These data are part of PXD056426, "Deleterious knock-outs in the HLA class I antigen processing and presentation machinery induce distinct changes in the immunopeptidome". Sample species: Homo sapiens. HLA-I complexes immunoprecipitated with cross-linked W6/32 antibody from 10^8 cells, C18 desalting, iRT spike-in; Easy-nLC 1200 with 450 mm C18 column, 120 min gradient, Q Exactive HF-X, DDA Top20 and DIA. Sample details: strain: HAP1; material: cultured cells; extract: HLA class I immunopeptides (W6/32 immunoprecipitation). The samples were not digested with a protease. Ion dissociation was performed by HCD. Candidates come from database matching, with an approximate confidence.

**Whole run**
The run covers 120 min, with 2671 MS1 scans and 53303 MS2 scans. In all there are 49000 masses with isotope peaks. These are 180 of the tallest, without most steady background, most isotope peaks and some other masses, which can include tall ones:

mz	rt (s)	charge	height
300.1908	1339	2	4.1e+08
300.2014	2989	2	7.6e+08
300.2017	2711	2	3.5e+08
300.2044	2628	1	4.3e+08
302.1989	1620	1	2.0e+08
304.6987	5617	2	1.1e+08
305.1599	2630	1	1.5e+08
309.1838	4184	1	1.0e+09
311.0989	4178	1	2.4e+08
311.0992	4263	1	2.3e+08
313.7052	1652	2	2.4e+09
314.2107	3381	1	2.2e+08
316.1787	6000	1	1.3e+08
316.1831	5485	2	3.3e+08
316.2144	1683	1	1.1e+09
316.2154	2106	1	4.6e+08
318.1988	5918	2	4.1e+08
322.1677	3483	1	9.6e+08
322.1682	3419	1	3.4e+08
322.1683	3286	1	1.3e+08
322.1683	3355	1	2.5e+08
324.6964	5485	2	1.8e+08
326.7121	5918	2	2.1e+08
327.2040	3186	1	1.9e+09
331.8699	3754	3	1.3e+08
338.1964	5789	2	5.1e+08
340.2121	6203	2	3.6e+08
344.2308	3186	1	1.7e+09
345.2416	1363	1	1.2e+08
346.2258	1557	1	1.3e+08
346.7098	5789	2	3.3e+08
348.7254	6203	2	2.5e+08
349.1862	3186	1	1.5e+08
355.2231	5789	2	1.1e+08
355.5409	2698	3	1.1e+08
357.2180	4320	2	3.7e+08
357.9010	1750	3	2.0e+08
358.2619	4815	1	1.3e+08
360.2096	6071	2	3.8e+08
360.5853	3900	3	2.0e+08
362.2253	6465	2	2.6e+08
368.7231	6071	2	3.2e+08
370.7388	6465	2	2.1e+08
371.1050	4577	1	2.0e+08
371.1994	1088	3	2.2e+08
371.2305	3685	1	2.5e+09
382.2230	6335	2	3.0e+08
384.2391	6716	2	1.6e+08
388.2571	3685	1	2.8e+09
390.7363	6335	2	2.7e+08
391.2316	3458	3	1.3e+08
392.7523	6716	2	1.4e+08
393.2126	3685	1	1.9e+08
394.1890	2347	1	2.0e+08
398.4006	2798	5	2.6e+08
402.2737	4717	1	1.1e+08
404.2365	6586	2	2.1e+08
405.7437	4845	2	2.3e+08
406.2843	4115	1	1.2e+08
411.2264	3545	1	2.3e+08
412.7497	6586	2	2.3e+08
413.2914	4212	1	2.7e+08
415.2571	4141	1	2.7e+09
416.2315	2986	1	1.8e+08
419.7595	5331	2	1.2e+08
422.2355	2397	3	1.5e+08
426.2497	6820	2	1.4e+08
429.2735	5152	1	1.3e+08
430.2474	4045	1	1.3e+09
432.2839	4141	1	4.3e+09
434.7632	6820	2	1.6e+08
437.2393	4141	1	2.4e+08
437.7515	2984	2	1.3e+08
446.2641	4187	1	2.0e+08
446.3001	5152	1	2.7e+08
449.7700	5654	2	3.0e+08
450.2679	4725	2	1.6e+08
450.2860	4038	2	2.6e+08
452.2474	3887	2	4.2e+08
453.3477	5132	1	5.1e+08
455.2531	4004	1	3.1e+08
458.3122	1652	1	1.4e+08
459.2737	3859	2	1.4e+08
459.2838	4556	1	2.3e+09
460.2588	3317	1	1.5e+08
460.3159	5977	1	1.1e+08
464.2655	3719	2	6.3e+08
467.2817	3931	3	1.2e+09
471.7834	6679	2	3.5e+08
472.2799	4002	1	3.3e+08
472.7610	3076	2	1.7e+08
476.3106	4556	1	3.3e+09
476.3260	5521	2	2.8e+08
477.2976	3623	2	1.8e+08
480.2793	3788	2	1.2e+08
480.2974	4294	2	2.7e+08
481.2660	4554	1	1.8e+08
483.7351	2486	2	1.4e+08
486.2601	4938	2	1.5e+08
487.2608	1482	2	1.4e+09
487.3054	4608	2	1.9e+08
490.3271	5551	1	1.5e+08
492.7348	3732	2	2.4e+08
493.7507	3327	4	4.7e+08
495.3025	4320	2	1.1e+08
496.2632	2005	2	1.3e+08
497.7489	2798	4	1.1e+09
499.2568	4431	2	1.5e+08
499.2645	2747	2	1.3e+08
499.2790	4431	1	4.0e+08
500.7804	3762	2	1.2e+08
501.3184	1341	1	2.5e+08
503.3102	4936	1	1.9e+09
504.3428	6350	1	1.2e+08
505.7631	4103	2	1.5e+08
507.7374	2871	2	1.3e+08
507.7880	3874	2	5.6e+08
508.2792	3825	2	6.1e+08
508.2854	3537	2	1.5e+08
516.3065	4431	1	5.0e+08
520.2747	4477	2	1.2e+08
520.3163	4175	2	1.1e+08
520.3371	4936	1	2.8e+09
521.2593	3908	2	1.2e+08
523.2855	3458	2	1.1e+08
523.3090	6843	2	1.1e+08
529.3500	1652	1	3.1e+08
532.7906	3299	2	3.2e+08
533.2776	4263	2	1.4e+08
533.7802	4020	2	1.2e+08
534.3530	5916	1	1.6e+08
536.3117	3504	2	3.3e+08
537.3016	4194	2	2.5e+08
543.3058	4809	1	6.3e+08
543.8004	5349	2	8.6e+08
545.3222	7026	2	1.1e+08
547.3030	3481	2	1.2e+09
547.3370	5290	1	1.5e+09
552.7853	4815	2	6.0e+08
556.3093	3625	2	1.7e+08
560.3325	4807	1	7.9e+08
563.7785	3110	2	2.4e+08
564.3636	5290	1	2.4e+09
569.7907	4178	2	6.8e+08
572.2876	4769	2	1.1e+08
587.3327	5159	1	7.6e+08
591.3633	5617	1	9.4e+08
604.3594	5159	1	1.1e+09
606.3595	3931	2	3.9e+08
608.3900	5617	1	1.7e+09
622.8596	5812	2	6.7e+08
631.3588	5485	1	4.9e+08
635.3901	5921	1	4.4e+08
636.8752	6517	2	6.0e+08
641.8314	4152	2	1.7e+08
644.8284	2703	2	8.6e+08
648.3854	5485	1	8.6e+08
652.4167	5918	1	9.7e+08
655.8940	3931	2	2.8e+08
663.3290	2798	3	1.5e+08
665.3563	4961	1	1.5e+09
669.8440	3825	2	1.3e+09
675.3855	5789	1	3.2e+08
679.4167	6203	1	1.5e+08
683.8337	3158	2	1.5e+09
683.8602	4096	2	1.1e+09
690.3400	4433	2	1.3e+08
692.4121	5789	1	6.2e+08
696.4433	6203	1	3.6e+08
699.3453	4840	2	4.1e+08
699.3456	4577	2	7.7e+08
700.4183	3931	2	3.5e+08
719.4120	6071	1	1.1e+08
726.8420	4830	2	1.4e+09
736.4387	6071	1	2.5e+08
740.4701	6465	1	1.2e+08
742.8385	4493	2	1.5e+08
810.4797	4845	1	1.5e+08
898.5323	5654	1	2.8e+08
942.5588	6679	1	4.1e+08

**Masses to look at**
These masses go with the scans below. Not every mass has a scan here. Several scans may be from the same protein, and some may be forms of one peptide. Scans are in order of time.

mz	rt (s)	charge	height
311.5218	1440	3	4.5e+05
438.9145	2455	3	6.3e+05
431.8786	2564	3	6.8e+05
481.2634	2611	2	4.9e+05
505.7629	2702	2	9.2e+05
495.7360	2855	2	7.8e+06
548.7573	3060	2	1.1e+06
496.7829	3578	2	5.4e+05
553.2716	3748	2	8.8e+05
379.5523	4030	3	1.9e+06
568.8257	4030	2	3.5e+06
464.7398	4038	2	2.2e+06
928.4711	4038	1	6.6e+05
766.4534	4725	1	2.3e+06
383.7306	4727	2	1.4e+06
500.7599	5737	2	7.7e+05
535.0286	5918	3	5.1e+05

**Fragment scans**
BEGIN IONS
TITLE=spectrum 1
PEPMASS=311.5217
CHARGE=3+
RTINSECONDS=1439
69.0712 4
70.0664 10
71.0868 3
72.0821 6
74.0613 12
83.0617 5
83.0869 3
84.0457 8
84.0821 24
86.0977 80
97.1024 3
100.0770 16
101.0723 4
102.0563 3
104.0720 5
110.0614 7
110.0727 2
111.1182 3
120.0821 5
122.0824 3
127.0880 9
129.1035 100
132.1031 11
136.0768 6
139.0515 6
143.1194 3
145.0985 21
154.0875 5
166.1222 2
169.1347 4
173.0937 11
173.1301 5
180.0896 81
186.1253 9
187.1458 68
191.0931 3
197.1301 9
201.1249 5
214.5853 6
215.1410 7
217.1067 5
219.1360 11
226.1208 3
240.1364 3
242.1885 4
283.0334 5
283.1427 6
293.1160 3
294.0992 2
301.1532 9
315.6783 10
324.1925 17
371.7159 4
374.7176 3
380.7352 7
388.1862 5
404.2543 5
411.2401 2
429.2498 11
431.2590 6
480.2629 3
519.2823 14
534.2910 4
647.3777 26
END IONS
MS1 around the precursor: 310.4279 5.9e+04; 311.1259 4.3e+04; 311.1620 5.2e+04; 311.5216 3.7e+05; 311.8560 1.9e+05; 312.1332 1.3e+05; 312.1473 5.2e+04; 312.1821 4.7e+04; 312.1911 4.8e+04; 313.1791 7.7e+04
ID: ATIKDGKSL - 99%
Marked peaks:
imm T	74.0613
imm K-NH3	84.0821
imm L/I	86.0977
y1	132.1031
a2	145.0985
b2	173.0937
y2-H2O	201.1249
y2	219.1360
internal KDG	301.1532
y6-NH3^2+	315.6783
y6^2+	324.1925
y7^2+	380.7352
internal DGKS	388.1862
y4	404.2543
internal KDGK	429.2498
y8^2+	431.2590
y5	519.2823
y6	647.3777

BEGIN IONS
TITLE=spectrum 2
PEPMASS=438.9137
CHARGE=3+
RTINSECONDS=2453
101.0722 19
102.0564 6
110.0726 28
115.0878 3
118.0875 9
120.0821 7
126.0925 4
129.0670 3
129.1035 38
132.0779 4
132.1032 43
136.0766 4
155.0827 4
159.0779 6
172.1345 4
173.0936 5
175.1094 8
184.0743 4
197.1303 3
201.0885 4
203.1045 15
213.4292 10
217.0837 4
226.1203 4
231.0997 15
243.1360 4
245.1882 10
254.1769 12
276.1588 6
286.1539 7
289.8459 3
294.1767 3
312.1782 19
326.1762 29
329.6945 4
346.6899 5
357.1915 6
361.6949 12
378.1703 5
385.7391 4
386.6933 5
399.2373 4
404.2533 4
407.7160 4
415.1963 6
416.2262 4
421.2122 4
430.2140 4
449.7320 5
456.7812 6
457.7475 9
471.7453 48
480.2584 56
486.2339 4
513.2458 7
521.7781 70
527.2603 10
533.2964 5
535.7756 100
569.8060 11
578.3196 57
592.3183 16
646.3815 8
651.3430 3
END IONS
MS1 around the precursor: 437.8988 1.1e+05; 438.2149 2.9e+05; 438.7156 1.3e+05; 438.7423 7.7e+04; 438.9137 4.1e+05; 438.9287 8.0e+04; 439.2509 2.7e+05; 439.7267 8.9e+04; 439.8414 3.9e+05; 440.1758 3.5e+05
ID: REEAARTQQLL - 99%
Marked peaks:
imm Q	101.0722
imm E	102.0564
y1	132.1032
y2	245.1882
b2	286.1539
b6^2+	357.1915
b7^2+	407.7160
b3	415.1963
b8^2+	471.7453
b4	486.2339
b9-NH3^2+	527.2603
b9^2+	535.7756
b10^2+	592.3183

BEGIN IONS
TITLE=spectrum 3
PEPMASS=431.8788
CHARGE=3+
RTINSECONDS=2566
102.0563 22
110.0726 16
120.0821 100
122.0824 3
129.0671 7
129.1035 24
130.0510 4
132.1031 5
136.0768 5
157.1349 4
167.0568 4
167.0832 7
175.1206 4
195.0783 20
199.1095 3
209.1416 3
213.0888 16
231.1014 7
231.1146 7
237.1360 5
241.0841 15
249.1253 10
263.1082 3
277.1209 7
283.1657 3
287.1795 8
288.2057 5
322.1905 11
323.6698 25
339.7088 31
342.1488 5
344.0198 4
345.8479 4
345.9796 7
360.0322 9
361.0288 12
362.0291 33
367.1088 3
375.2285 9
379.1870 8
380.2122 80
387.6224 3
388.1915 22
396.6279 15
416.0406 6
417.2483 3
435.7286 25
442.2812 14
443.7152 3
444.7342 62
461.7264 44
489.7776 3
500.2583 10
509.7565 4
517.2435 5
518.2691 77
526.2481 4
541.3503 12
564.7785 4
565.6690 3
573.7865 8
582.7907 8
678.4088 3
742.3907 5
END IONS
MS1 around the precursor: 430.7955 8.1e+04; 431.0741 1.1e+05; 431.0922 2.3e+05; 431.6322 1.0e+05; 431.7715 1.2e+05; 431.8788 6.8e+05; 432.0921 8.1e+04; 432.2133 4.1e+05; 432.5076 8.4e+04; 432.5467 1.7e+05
ID: EEFEGERERL - 99%
Marked peaks:
a1	102.0563
imm F	120.0821
y1	132.1031
a2	231.1014
b2-H2O	241.0841
internal EF-CO	249.1253
internal EF	277.1209
y4^2+	287.1795
y2	288.2057
y8^3+	345.8479
y6^2+	380.2122
y3	417.2483
y7-H2O^2+	435.7286
y7^2+	444.7342
y8-NH3^2+	509.7565
y8^2+	518.2691
y9-H2O^2+	573.7865
y9^2+	582.7907
y6-NH3	742.3907

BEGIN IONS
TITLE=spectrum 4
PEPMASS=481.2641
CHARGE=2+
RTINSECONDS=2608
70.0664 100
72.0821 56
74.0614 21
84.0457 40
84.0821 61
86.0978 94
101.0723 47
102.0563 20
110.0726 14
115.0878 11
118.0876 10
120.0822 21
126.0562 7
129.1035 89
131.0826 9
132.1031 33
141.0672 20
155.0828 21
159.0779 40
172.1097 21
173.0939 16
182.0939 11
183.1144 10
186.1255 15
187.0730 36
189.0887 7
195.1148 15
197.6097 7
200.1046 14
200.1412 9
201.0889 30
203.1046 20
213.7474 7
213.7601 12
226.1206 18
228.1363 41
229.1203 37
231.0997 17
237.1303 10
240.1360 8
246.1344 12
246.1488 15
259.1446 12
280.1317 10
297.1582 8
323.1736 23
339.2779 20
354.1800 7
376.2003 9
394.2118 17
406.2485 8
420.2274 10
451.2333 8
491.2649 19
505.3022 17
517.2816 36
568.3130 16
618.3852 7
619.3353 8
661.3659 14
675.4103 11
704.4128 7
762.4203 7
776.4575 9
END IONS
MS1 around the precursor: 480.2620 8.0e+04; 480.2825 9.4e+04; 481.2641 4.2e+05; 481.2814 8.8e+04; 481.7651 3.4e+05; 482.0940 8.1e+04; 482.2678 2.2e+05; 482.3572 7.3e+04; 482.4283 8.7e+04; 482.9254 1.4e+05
ID: QAPPPPQQV - 99%
Marked peaks:
imm P	70.0664
imm V	72.0821
imm Q-NH3	84.0457
a1	101.0723
y1	118.0876
a2	172.1097
b2-H2O	182.0939
b2	200.1046
y2-H2O	228.1363
y2-NH3	229.1203
y2	246.1488
b3-NH3	280.1317
b3	297.1582
internal PPQ	323.1736
internal PQQ	354.1800
b4-H2O	376.2003
b4	394.2118
internal PPPQ	420.2274
internal PPQQ	451.2333
b5	491.2649
internal PPPPQ	517.2816
y5	568.3130
y7	762.4203

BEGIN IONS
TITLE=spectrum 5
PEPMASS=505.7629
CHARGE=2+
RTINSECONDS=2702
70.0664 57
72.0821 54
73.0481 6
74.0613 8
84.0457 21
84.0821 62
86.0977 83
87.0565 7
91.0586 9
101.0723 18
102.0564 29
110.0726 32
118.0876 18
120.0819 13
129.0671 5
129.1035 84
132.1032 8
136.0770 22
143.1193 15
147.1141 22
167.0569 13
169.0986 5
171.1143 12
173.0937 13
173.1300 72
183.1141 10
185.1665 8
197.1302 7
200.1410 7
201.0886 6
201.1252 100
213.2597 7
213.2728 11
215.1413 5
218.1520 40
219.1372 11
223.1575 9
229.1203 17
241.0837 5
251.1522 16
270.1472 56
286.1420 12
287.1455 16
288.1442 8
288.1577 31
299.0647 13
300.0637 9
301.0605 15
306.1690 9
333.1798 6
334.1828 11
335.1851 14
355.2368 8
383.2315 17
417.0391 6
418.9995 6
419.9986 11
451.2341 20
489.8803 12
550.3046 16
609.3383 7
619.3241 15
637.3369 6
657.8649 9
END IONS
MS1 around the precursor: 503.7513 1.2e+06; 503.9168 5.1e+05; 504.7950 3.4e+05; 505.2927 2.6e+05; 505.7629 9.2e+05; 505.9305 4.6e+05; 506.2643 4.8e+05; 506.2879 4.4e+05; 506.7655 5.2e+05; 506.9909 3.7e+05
ID: no reliable match

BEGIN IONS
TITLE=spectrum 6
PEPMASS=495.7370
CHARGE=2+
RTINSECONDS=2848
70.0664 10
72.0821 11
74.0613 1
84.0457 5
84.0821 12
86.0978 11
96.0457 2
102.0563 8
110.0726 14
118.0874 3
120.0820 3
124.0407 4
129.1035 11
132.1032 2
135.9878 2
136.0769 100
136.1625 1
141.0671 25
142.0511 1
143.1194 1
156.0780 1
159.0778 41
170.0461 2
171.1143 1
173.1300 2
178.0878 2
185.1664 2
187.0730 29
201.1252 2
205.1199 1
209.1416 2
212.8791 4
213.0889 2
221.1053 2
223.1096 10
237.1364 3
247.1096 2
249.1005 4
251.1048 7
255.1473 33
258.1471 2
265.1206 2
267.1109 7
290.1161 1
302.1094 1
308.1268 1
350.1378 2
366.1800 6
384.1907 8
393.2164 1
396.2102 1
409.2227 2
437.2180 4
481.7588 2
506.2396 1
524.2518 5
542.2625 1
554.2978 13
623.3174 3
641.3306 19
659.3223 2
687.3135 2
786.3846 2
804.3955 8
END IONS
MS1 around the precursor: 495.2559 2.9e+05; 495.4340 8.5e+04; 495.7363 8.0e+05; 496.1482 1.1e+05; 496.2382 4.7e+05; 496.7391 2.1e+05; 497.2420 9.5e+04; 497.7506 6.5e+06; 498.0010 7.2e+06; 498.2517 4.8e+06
ID: GEYSGIEHV - 99%
Marked peaks:
imm V	72.0821
imm E-H2O	84.0457
imm L/I	86.0978
imm E	102.0563
imm H	110.0726
y1	118.0874
imm Y	136.0769
internal GI-CO	143.1194
a2	159.0778
internal GI	171.1143
b2	187.0730
internal YS-CO	223.1096
y2-H2O	237.1364
internal EH-H2O	249.1005
internal YS	251.1048
y2	255.1473
internal SGI	258.1471
internal EH	267.1109
internal YSG-H2O	290.1161
internal YSG	308.1268
b3	350.1378
y3-H2O	366.1800
y3	384.1907
internal GIEH	437.2180
y5	554.2978
y6-H2O	623.3174
y6	641.3306
y7-H2O	786.3846
y7	804.3955

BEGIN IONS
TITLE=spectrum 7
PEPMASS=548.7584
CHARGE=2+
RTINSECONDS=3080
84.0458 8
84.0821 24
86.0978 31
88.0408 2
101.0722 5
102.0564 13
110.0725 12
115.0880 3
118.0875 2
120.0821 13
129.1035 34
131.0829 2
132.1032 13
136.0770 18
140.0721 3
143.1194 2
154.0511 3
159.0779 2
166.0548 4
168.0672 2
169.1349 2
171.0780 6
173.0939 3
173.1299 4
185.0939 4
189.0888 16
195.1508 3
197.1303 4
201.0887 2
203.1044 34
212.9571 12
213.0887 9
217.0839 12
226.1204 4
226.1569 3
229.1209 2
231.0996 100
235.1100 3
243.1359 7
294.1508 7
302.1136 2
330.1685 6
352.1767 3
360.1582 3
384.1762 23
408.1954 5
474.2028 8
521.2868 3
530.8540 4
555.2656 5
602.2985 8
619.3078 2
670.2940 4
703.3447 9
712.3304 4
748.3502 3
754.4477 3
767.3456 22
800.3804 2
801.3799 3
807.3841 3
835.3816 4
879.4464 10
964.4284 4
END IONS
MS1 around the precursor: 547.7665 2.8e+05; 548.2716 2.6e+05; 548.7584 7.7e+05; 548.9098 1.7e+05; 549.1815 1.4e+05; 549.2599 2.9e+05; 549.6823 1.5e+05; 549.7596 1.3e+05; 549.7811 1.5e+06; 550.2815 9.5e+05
ID: TEVPDFNKM(ox) - 99%
Marked peaks:
imm E-H2O	84.0458
imm K-NH3	84.0821
imm D	88.0408
imm E	102.0564
imm F	120.0821
y1	166.0548
internal VP-CO	169.1349
internal VP	197.1303
a2	203.1044
b2-H2O	213.0887
internal EV	229.1209
b2	231.0996
y2	294.1508
b3	330.1685
y6-CH4SO^2+	352.1767
internal PDF	360.1582
y6^2+	384.1762
y3	408.1954
internal PDFN	474.2028
y4	555.2656
internal PDFNK	602.2985
y5	670.2940
y6-CH4SO	703.3447
y6	767.3456

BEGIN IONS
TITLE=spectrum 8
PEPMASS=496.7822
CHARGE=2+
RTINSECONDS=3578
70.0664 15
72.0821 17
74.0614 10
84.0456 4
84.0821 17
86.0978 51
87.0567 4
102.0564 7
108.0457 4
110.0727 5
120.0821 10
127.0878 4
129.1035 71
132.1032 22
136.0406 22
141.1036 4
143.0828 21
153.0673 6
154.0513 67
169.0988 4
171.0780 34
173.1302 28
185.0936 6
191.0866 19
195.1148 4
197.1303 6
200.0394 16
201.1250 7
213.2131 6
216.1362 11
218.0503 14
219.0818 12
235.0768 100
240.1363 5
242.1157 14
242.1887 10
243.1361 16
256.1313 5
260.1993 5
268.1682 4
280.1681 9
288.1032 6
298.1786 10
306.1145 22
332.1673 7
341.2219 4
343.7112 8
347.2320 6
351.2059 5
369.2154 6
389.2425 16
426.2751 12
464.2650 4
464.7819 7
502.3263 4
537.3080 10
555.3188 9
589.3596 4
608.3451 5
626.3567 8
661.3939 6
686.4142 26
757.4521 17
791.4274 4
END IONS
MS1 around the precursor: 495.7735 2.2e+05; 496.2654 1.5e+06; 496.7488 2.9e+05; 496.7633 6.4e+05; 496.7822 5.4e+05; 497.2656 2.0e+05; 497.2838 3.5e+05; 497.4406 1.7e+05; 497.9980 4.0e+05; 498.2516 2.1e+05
ID: M(ox)AINSISKL - 99%
Marked peaks:
imm K-NH3	84.0821
imm L/I	86.0978
imm N	87.0567
y1	132.1032
a2	191.0866
b2	219.0818
y2-H2O	242.1887
y2	260.1993
b3-CH4SO	268.1682
b3	332.1673
y3	347.2320
prec-CH4SO^2+	464.7819
y6	661.3939
y7-NH3	757.4521
Likely co-fragmented peptide: SM(ox)APSLKEL [z=2] - b2 235.0768, b3 306.1145, y3 389.2425, y4 502.3263, y5 589.3596, y6 686.4142

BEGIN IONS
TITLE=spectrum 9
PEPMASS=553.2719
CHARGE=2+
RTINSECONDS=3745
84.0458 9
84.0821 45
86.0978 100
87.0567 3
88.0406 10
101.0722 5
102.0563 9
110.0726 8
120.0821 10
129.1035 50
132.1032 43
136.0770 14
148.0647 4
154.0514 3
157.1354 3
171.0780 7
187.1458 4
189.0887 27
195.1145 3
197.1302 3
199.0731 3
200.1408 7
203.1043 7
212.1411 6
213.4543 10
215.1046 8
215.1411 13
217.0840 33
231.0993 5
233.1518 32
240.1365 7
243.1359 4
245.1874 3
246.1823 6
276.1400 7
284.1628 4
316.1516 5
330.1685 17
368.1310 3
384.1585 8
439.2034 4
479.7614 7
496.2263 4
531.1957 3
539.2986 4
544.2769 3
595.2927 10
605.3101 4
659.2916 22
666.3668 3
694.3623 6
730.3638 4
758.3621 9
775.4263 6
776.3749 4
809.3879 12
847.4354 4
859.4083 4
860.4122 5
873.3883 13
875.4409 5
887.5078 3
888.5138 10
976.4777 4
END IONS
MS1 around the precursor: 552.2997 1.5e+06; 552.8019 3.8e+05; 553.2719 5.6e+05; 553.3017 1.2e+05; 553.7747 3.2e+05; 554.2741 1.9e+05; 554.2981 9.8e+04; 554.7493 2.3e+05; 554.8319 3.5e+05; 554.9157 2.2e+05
ID: KM(ox)YGYVDTL - 99%
Marked peaks:
imm K-NH3	84.0821
imm L/I	86.0978
imm D	88.0406
y1	132.1032
imm Y	136.0770
b2-CH4SO	212.1411
y2-H2O	215.1411
y2	233.1518
b2	276.1400
internal VDT	316.1516
y3-H2O	330.1685
internal M(ox)YG	368.1310
internal YGY	384.1585
b3	439.2034
b4	496.2263
internal M(ox)YGY	531.1957
b5-CH4SO	595.2927
b5	659.2916
b6-CH4SO	694.3623
a6	730.3638
b6	758.3621
b7-CH4SO	809.3879
b7	873.3883

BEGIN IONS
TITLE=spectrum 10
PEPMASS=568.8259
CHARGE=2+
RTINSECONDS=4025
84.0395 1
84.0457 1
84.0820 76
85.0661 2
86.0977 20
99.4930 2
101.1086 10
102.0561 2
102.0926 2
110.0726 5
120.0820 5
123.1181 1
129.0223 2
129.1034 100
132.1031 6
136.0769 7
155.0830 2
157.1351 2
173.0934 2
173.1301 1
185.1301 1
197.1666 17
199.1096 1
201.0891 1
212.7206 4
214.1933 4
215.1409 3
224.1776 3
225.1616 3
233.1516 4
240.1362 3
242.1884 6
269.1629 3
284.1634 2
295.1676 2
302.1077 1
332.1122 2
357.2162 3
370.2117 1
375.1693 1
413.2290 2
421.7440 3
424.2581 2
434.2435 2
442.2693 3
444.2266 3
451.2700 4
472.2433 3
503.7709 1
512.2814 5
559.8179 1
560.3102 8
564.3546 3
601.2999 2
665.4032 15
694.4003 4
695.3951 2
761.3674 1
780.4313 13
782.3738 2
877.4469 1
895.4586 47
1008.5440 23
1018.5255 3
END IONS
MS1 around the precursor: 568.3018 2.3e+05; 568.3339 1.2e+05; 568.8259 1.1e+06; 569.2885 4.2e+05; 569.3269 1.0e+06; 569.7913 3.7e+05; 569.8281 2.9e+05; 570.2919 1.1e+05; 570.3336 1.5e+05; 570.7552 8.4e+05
ID: KIDDTIRYL - 99%
Marked peaks:
imm K-NH3	84.0820
imm L/I	86.0977
a1	101.1086
y1	132.1031
imm Y	136.0769
a2	214.1933
internal TI	215.1409
b2-H2O	224.1776
b2-NH3	225.1616
b2	242.1884
y2	295.1676
internal DDT	332.1122
b3	357.2162
b7-NH3^2+	413.2290
b7^2+	421.7440
y3-NH3	434.2435
y3	451.2700
b4	472.2433
prec-H2O^2+	559.8179
prec-NH3^2+	560.3102
y4	564.3546
y5	665.4032
y6	780.4313
y7-H2O	877.4469
y7	895.4586
y8	1008.5440

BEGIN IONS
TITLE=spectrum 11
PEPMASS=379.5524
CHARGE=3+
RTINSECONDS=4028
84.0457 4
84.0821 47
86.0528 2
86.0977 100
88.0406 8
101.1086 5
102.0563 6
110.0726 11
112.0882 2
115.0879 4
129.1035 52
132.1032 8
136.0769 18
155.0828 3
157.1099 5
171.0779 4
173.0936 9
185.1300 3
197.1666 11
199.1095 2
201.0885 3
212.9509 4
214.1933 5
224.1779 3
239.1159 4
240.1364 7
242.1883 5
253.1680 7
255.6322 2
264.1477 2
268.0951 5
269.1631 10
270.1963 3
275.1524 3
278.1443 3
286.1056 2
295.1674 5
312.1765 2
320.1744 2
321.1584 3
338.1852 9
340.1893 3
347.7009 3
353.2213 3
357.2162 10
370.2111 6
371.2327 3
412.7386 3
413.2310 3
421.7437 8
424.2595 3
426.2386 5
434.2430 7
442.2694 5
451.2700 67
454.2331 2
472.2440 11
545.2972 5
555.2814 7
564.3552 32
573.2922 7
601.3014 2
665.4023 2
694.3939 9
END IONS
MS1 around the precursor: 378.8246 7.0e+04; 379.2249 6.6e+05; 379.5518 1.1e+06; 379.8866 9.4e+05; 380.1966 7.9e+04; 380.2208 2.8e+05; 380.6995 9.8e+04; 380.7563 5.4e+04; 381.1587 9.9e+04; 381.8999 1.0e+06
Same neutral mass as scan 10, in a different charge state and at about the same time. Recurring here: scan 10's b3, b4, b7^2+, y1, y2, y3, y4 and y5.
ID: KIDDTIRYL - 99%
Marked peaks:
imm K-NH3	84.0821
imm L/I	86.0977
imm D	88.0406
a1	101.1086
imm R-NH3	112.0882
y1	132.1032
imm Y	136.0769
a2	214.1933
b2-H2O	224.1779
b2	242.1883
internal IR	270.1963
b5-H2O^2+	278.1443
y2	295.1674
internal RY	320.1744
b3-NH3	340.1893
b3	357.2162
b7-H2O^2+	412.7386
b7-NH3^2+	413.2310
b7^2+	421.7437
y3-NH3	434.2430
y3	451.2700
b4-H2O	454.2331
b4	472.2440
a5	545.2972
b5-H2O	555.2814
y4	564.3552
b5	573.2922
y5	665.4023

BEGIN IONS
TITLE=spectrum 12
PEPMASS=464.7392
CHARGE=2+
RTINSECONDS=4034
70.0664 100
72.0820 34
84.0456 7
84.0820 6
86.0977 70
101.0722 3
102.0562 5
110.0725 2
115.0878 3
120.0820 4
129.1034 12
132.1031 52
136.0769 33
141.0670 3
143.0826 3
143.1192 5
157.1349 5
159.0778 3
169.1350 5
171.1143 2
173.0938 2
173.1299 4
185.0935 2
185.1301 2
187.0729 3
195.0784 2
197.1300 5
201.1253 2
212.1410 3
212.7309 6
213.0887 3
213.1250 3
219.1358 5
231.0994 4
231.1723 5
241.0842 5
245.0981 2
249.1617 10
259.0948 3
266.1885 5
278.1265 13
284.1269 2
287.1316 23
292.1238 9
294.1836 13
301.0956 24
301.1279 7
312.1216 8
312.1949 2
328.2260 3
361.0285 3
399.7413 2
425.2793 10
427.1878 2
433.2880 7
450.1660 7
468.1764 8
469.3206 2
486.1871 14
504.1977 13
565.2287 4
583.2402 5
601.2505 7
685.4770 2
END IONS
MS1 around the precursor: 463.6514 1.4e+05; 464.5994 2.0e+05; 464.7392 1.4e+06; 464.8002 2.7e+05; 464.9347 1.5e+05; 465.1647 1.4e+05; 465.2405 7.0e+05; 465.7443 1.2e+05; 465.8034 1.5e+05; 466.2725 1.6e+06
ID: EEASSPPVL - 99%
Marked peaks:
imm P	70.0664
imm V	72.0820
imm E-H2O	84.0456
imm L/I	86.0977
a1	102.0562
y1	132.1031
internal AS-H2O	141.0670
internal AS	159.0778
internal PV-CO	169.1350
internal SP	185.0935
internal PV	197.1300
a2	231.0994
y2	231.1723
b2-H2O	241.0842
b2	259.0948
internal PPV	294.1836
b3-H2O	312.1216
y3	328.2260
y4	425.2793
b5-H2O	486.1871
b5	504.1977
b6-H2O	583.2402
b6	601.2505

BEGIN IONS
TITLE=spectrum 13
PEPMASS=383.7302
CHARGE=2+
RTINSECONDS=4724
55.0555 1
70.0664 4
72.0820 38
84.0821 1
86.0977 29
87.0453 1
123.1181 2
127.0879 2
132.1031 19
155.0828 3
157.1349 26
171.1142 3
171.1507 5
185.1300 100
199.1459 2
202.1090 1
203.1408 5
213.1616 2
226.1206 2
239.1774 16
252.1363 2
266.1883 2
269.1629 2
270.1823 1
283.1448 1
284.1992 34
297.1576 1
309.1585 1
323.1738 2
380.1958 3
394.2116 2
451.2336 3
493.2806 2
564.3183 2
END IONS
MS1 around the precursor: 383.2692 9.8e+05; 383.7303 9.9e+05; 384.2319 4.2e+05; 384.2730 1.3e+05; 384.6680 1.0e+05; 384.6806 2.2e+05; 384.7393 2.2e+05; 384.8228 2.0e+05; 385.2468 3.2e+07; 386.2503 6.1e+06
ID: ALGPPGAAL - 90%; PGAPAAVAL - 5%
Marked peaks (first sequence):
imm P	70.0664
imm L/I	86.0977
internal GP-CO	127.0879
y1	132.1031
internal GP	155.0828
a2	157.1349
internal LG	171.1142
b2	185.1300
y2	203.1408
internal PGA	226.1206
internal GPP	252.1363
internal PGAA	297.1576
internal GPPG	309.1585
internal PPGA	323.1738
internal PPGAA	394.2116
b6	493.2806
b7	564.3183

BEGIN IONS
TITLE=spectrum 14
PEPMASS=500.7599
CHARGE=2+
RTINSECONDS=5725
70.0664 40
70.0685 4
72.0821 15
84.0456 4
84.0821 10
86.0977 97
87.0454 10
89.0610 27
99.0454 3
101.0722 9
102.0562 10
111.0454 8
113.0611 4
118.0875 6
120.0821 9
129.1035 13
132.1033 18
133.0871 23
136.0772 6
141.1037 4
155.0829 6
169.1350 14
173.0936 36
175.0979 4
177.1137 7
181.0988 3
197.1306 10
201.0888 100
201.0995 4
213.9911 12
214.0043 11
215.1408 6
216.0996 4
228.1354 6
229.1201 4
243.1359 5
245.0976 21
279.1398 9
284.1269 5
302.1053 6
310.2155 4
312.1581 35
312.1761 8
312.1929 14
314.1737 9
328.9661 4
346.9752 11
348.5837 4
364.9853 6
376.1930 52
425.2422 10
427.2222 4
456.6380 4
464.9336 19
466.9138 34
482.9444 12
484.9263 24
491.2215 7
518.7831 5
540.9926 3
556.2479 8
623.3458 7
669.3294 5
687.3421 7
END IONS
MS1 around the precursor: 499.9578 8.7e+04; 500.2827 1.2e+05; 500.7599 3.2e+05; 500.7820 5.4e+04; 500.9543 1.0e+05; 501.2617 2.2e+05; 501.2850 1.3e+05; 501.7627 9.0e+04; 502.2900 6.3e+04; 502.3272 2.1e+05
ID: AELPVDPM(ox)L - 99%
Marked peaks:
imm P	70.0664
imm V	72.0821
imm E-H2O	84.0456
imm L/I	86.0977
imm E	102.0562
y1	132.1033
internal PV-CO	169.1350
a2	173.0936
internal PV	197.1306
b2	201.0888
y2-CH4SO	215.1408
internal EL	243.1359
internal PM(ox)	245.0976
y2	279.1398
internal LPV	310.2155
internal PVD	312.1581
y3-CH4SO	312.1929
b3	314.1737
y3	376.1930
internal LPVD	425.2422
y4-CH4SO	427.2222
y4	491.2215
internal PVDPM(ox)	556.2479
y6-CH4SO	623.3458
y6-H2O	669.3294
y6	687.3421

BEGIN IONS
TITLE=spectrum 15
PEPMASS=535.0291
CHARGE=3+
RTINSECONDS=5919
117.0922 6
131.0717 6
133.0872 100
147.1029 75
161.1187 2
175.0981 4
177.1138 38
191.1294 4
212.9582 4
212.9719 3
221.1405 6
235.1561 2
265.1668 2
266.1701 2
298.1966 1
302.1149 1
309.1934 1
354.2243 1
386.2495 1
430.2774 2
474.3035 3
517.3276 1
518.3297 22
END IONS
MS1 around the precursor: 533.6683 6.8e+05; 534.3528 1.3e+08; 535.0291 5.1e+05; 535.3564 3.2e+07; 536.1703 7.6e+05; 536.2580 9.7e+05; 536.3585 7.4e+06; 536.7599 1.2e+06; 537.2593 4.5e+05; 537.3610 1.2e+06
ID: unknown

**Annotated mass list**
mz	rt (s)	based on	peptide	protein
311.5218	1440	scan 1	ATIKDGKSL	IDH3A
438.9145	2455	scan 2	REEAARTQQLL	UQCC3
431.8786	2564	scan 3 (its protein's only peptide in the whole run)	EEFEGERERL	GOLGA3 (rests on one peptide)
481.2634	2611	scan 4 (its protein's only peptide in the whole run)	QAPPPPQQV	FOXJ3 (rests on one peptide)
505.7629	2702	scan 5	no label	-
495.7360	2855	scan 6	GEYSGIEHV	IDH3A
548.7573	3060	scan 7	TEVPDFNKM(ox)	TXNL4A
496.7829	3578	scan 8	M(ox)AINSISKL	TPGS2
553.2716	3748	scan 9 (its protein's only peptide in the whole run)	KM(ox)YGYVDTL	GTF3C3 (rests on one peptide)
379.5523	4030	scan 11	KIDDTIRYL	WDR82
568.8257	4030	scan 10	KIDDTIRYL	WDR82
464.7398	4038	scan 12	EEASSPPVL	ASPM
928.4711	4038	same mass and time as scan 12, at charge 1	EEASSPPVL	ASPM
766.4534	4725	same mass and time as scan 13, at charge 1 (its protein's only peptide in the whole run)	ALGPPGAAL	KREMEN2 (rests on one peptide)
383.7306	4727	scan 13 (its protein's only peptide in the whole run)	ALGPPGAAL	KREMEN2 (rests on one peptide)
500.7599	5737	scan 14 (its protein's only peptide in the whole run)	AELPVDPM(ox)L	DHX16 (rests on one peptide)
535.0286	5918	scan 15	no label	-

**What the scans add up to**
- Scans 1 and 6: 2 peptides of Isocitrate dehydrogenase [NAD] subunit alpha, mitochondrial (IDH3A, P50213). These scans cover residues 151-159 and 333-341 of its 366 residues.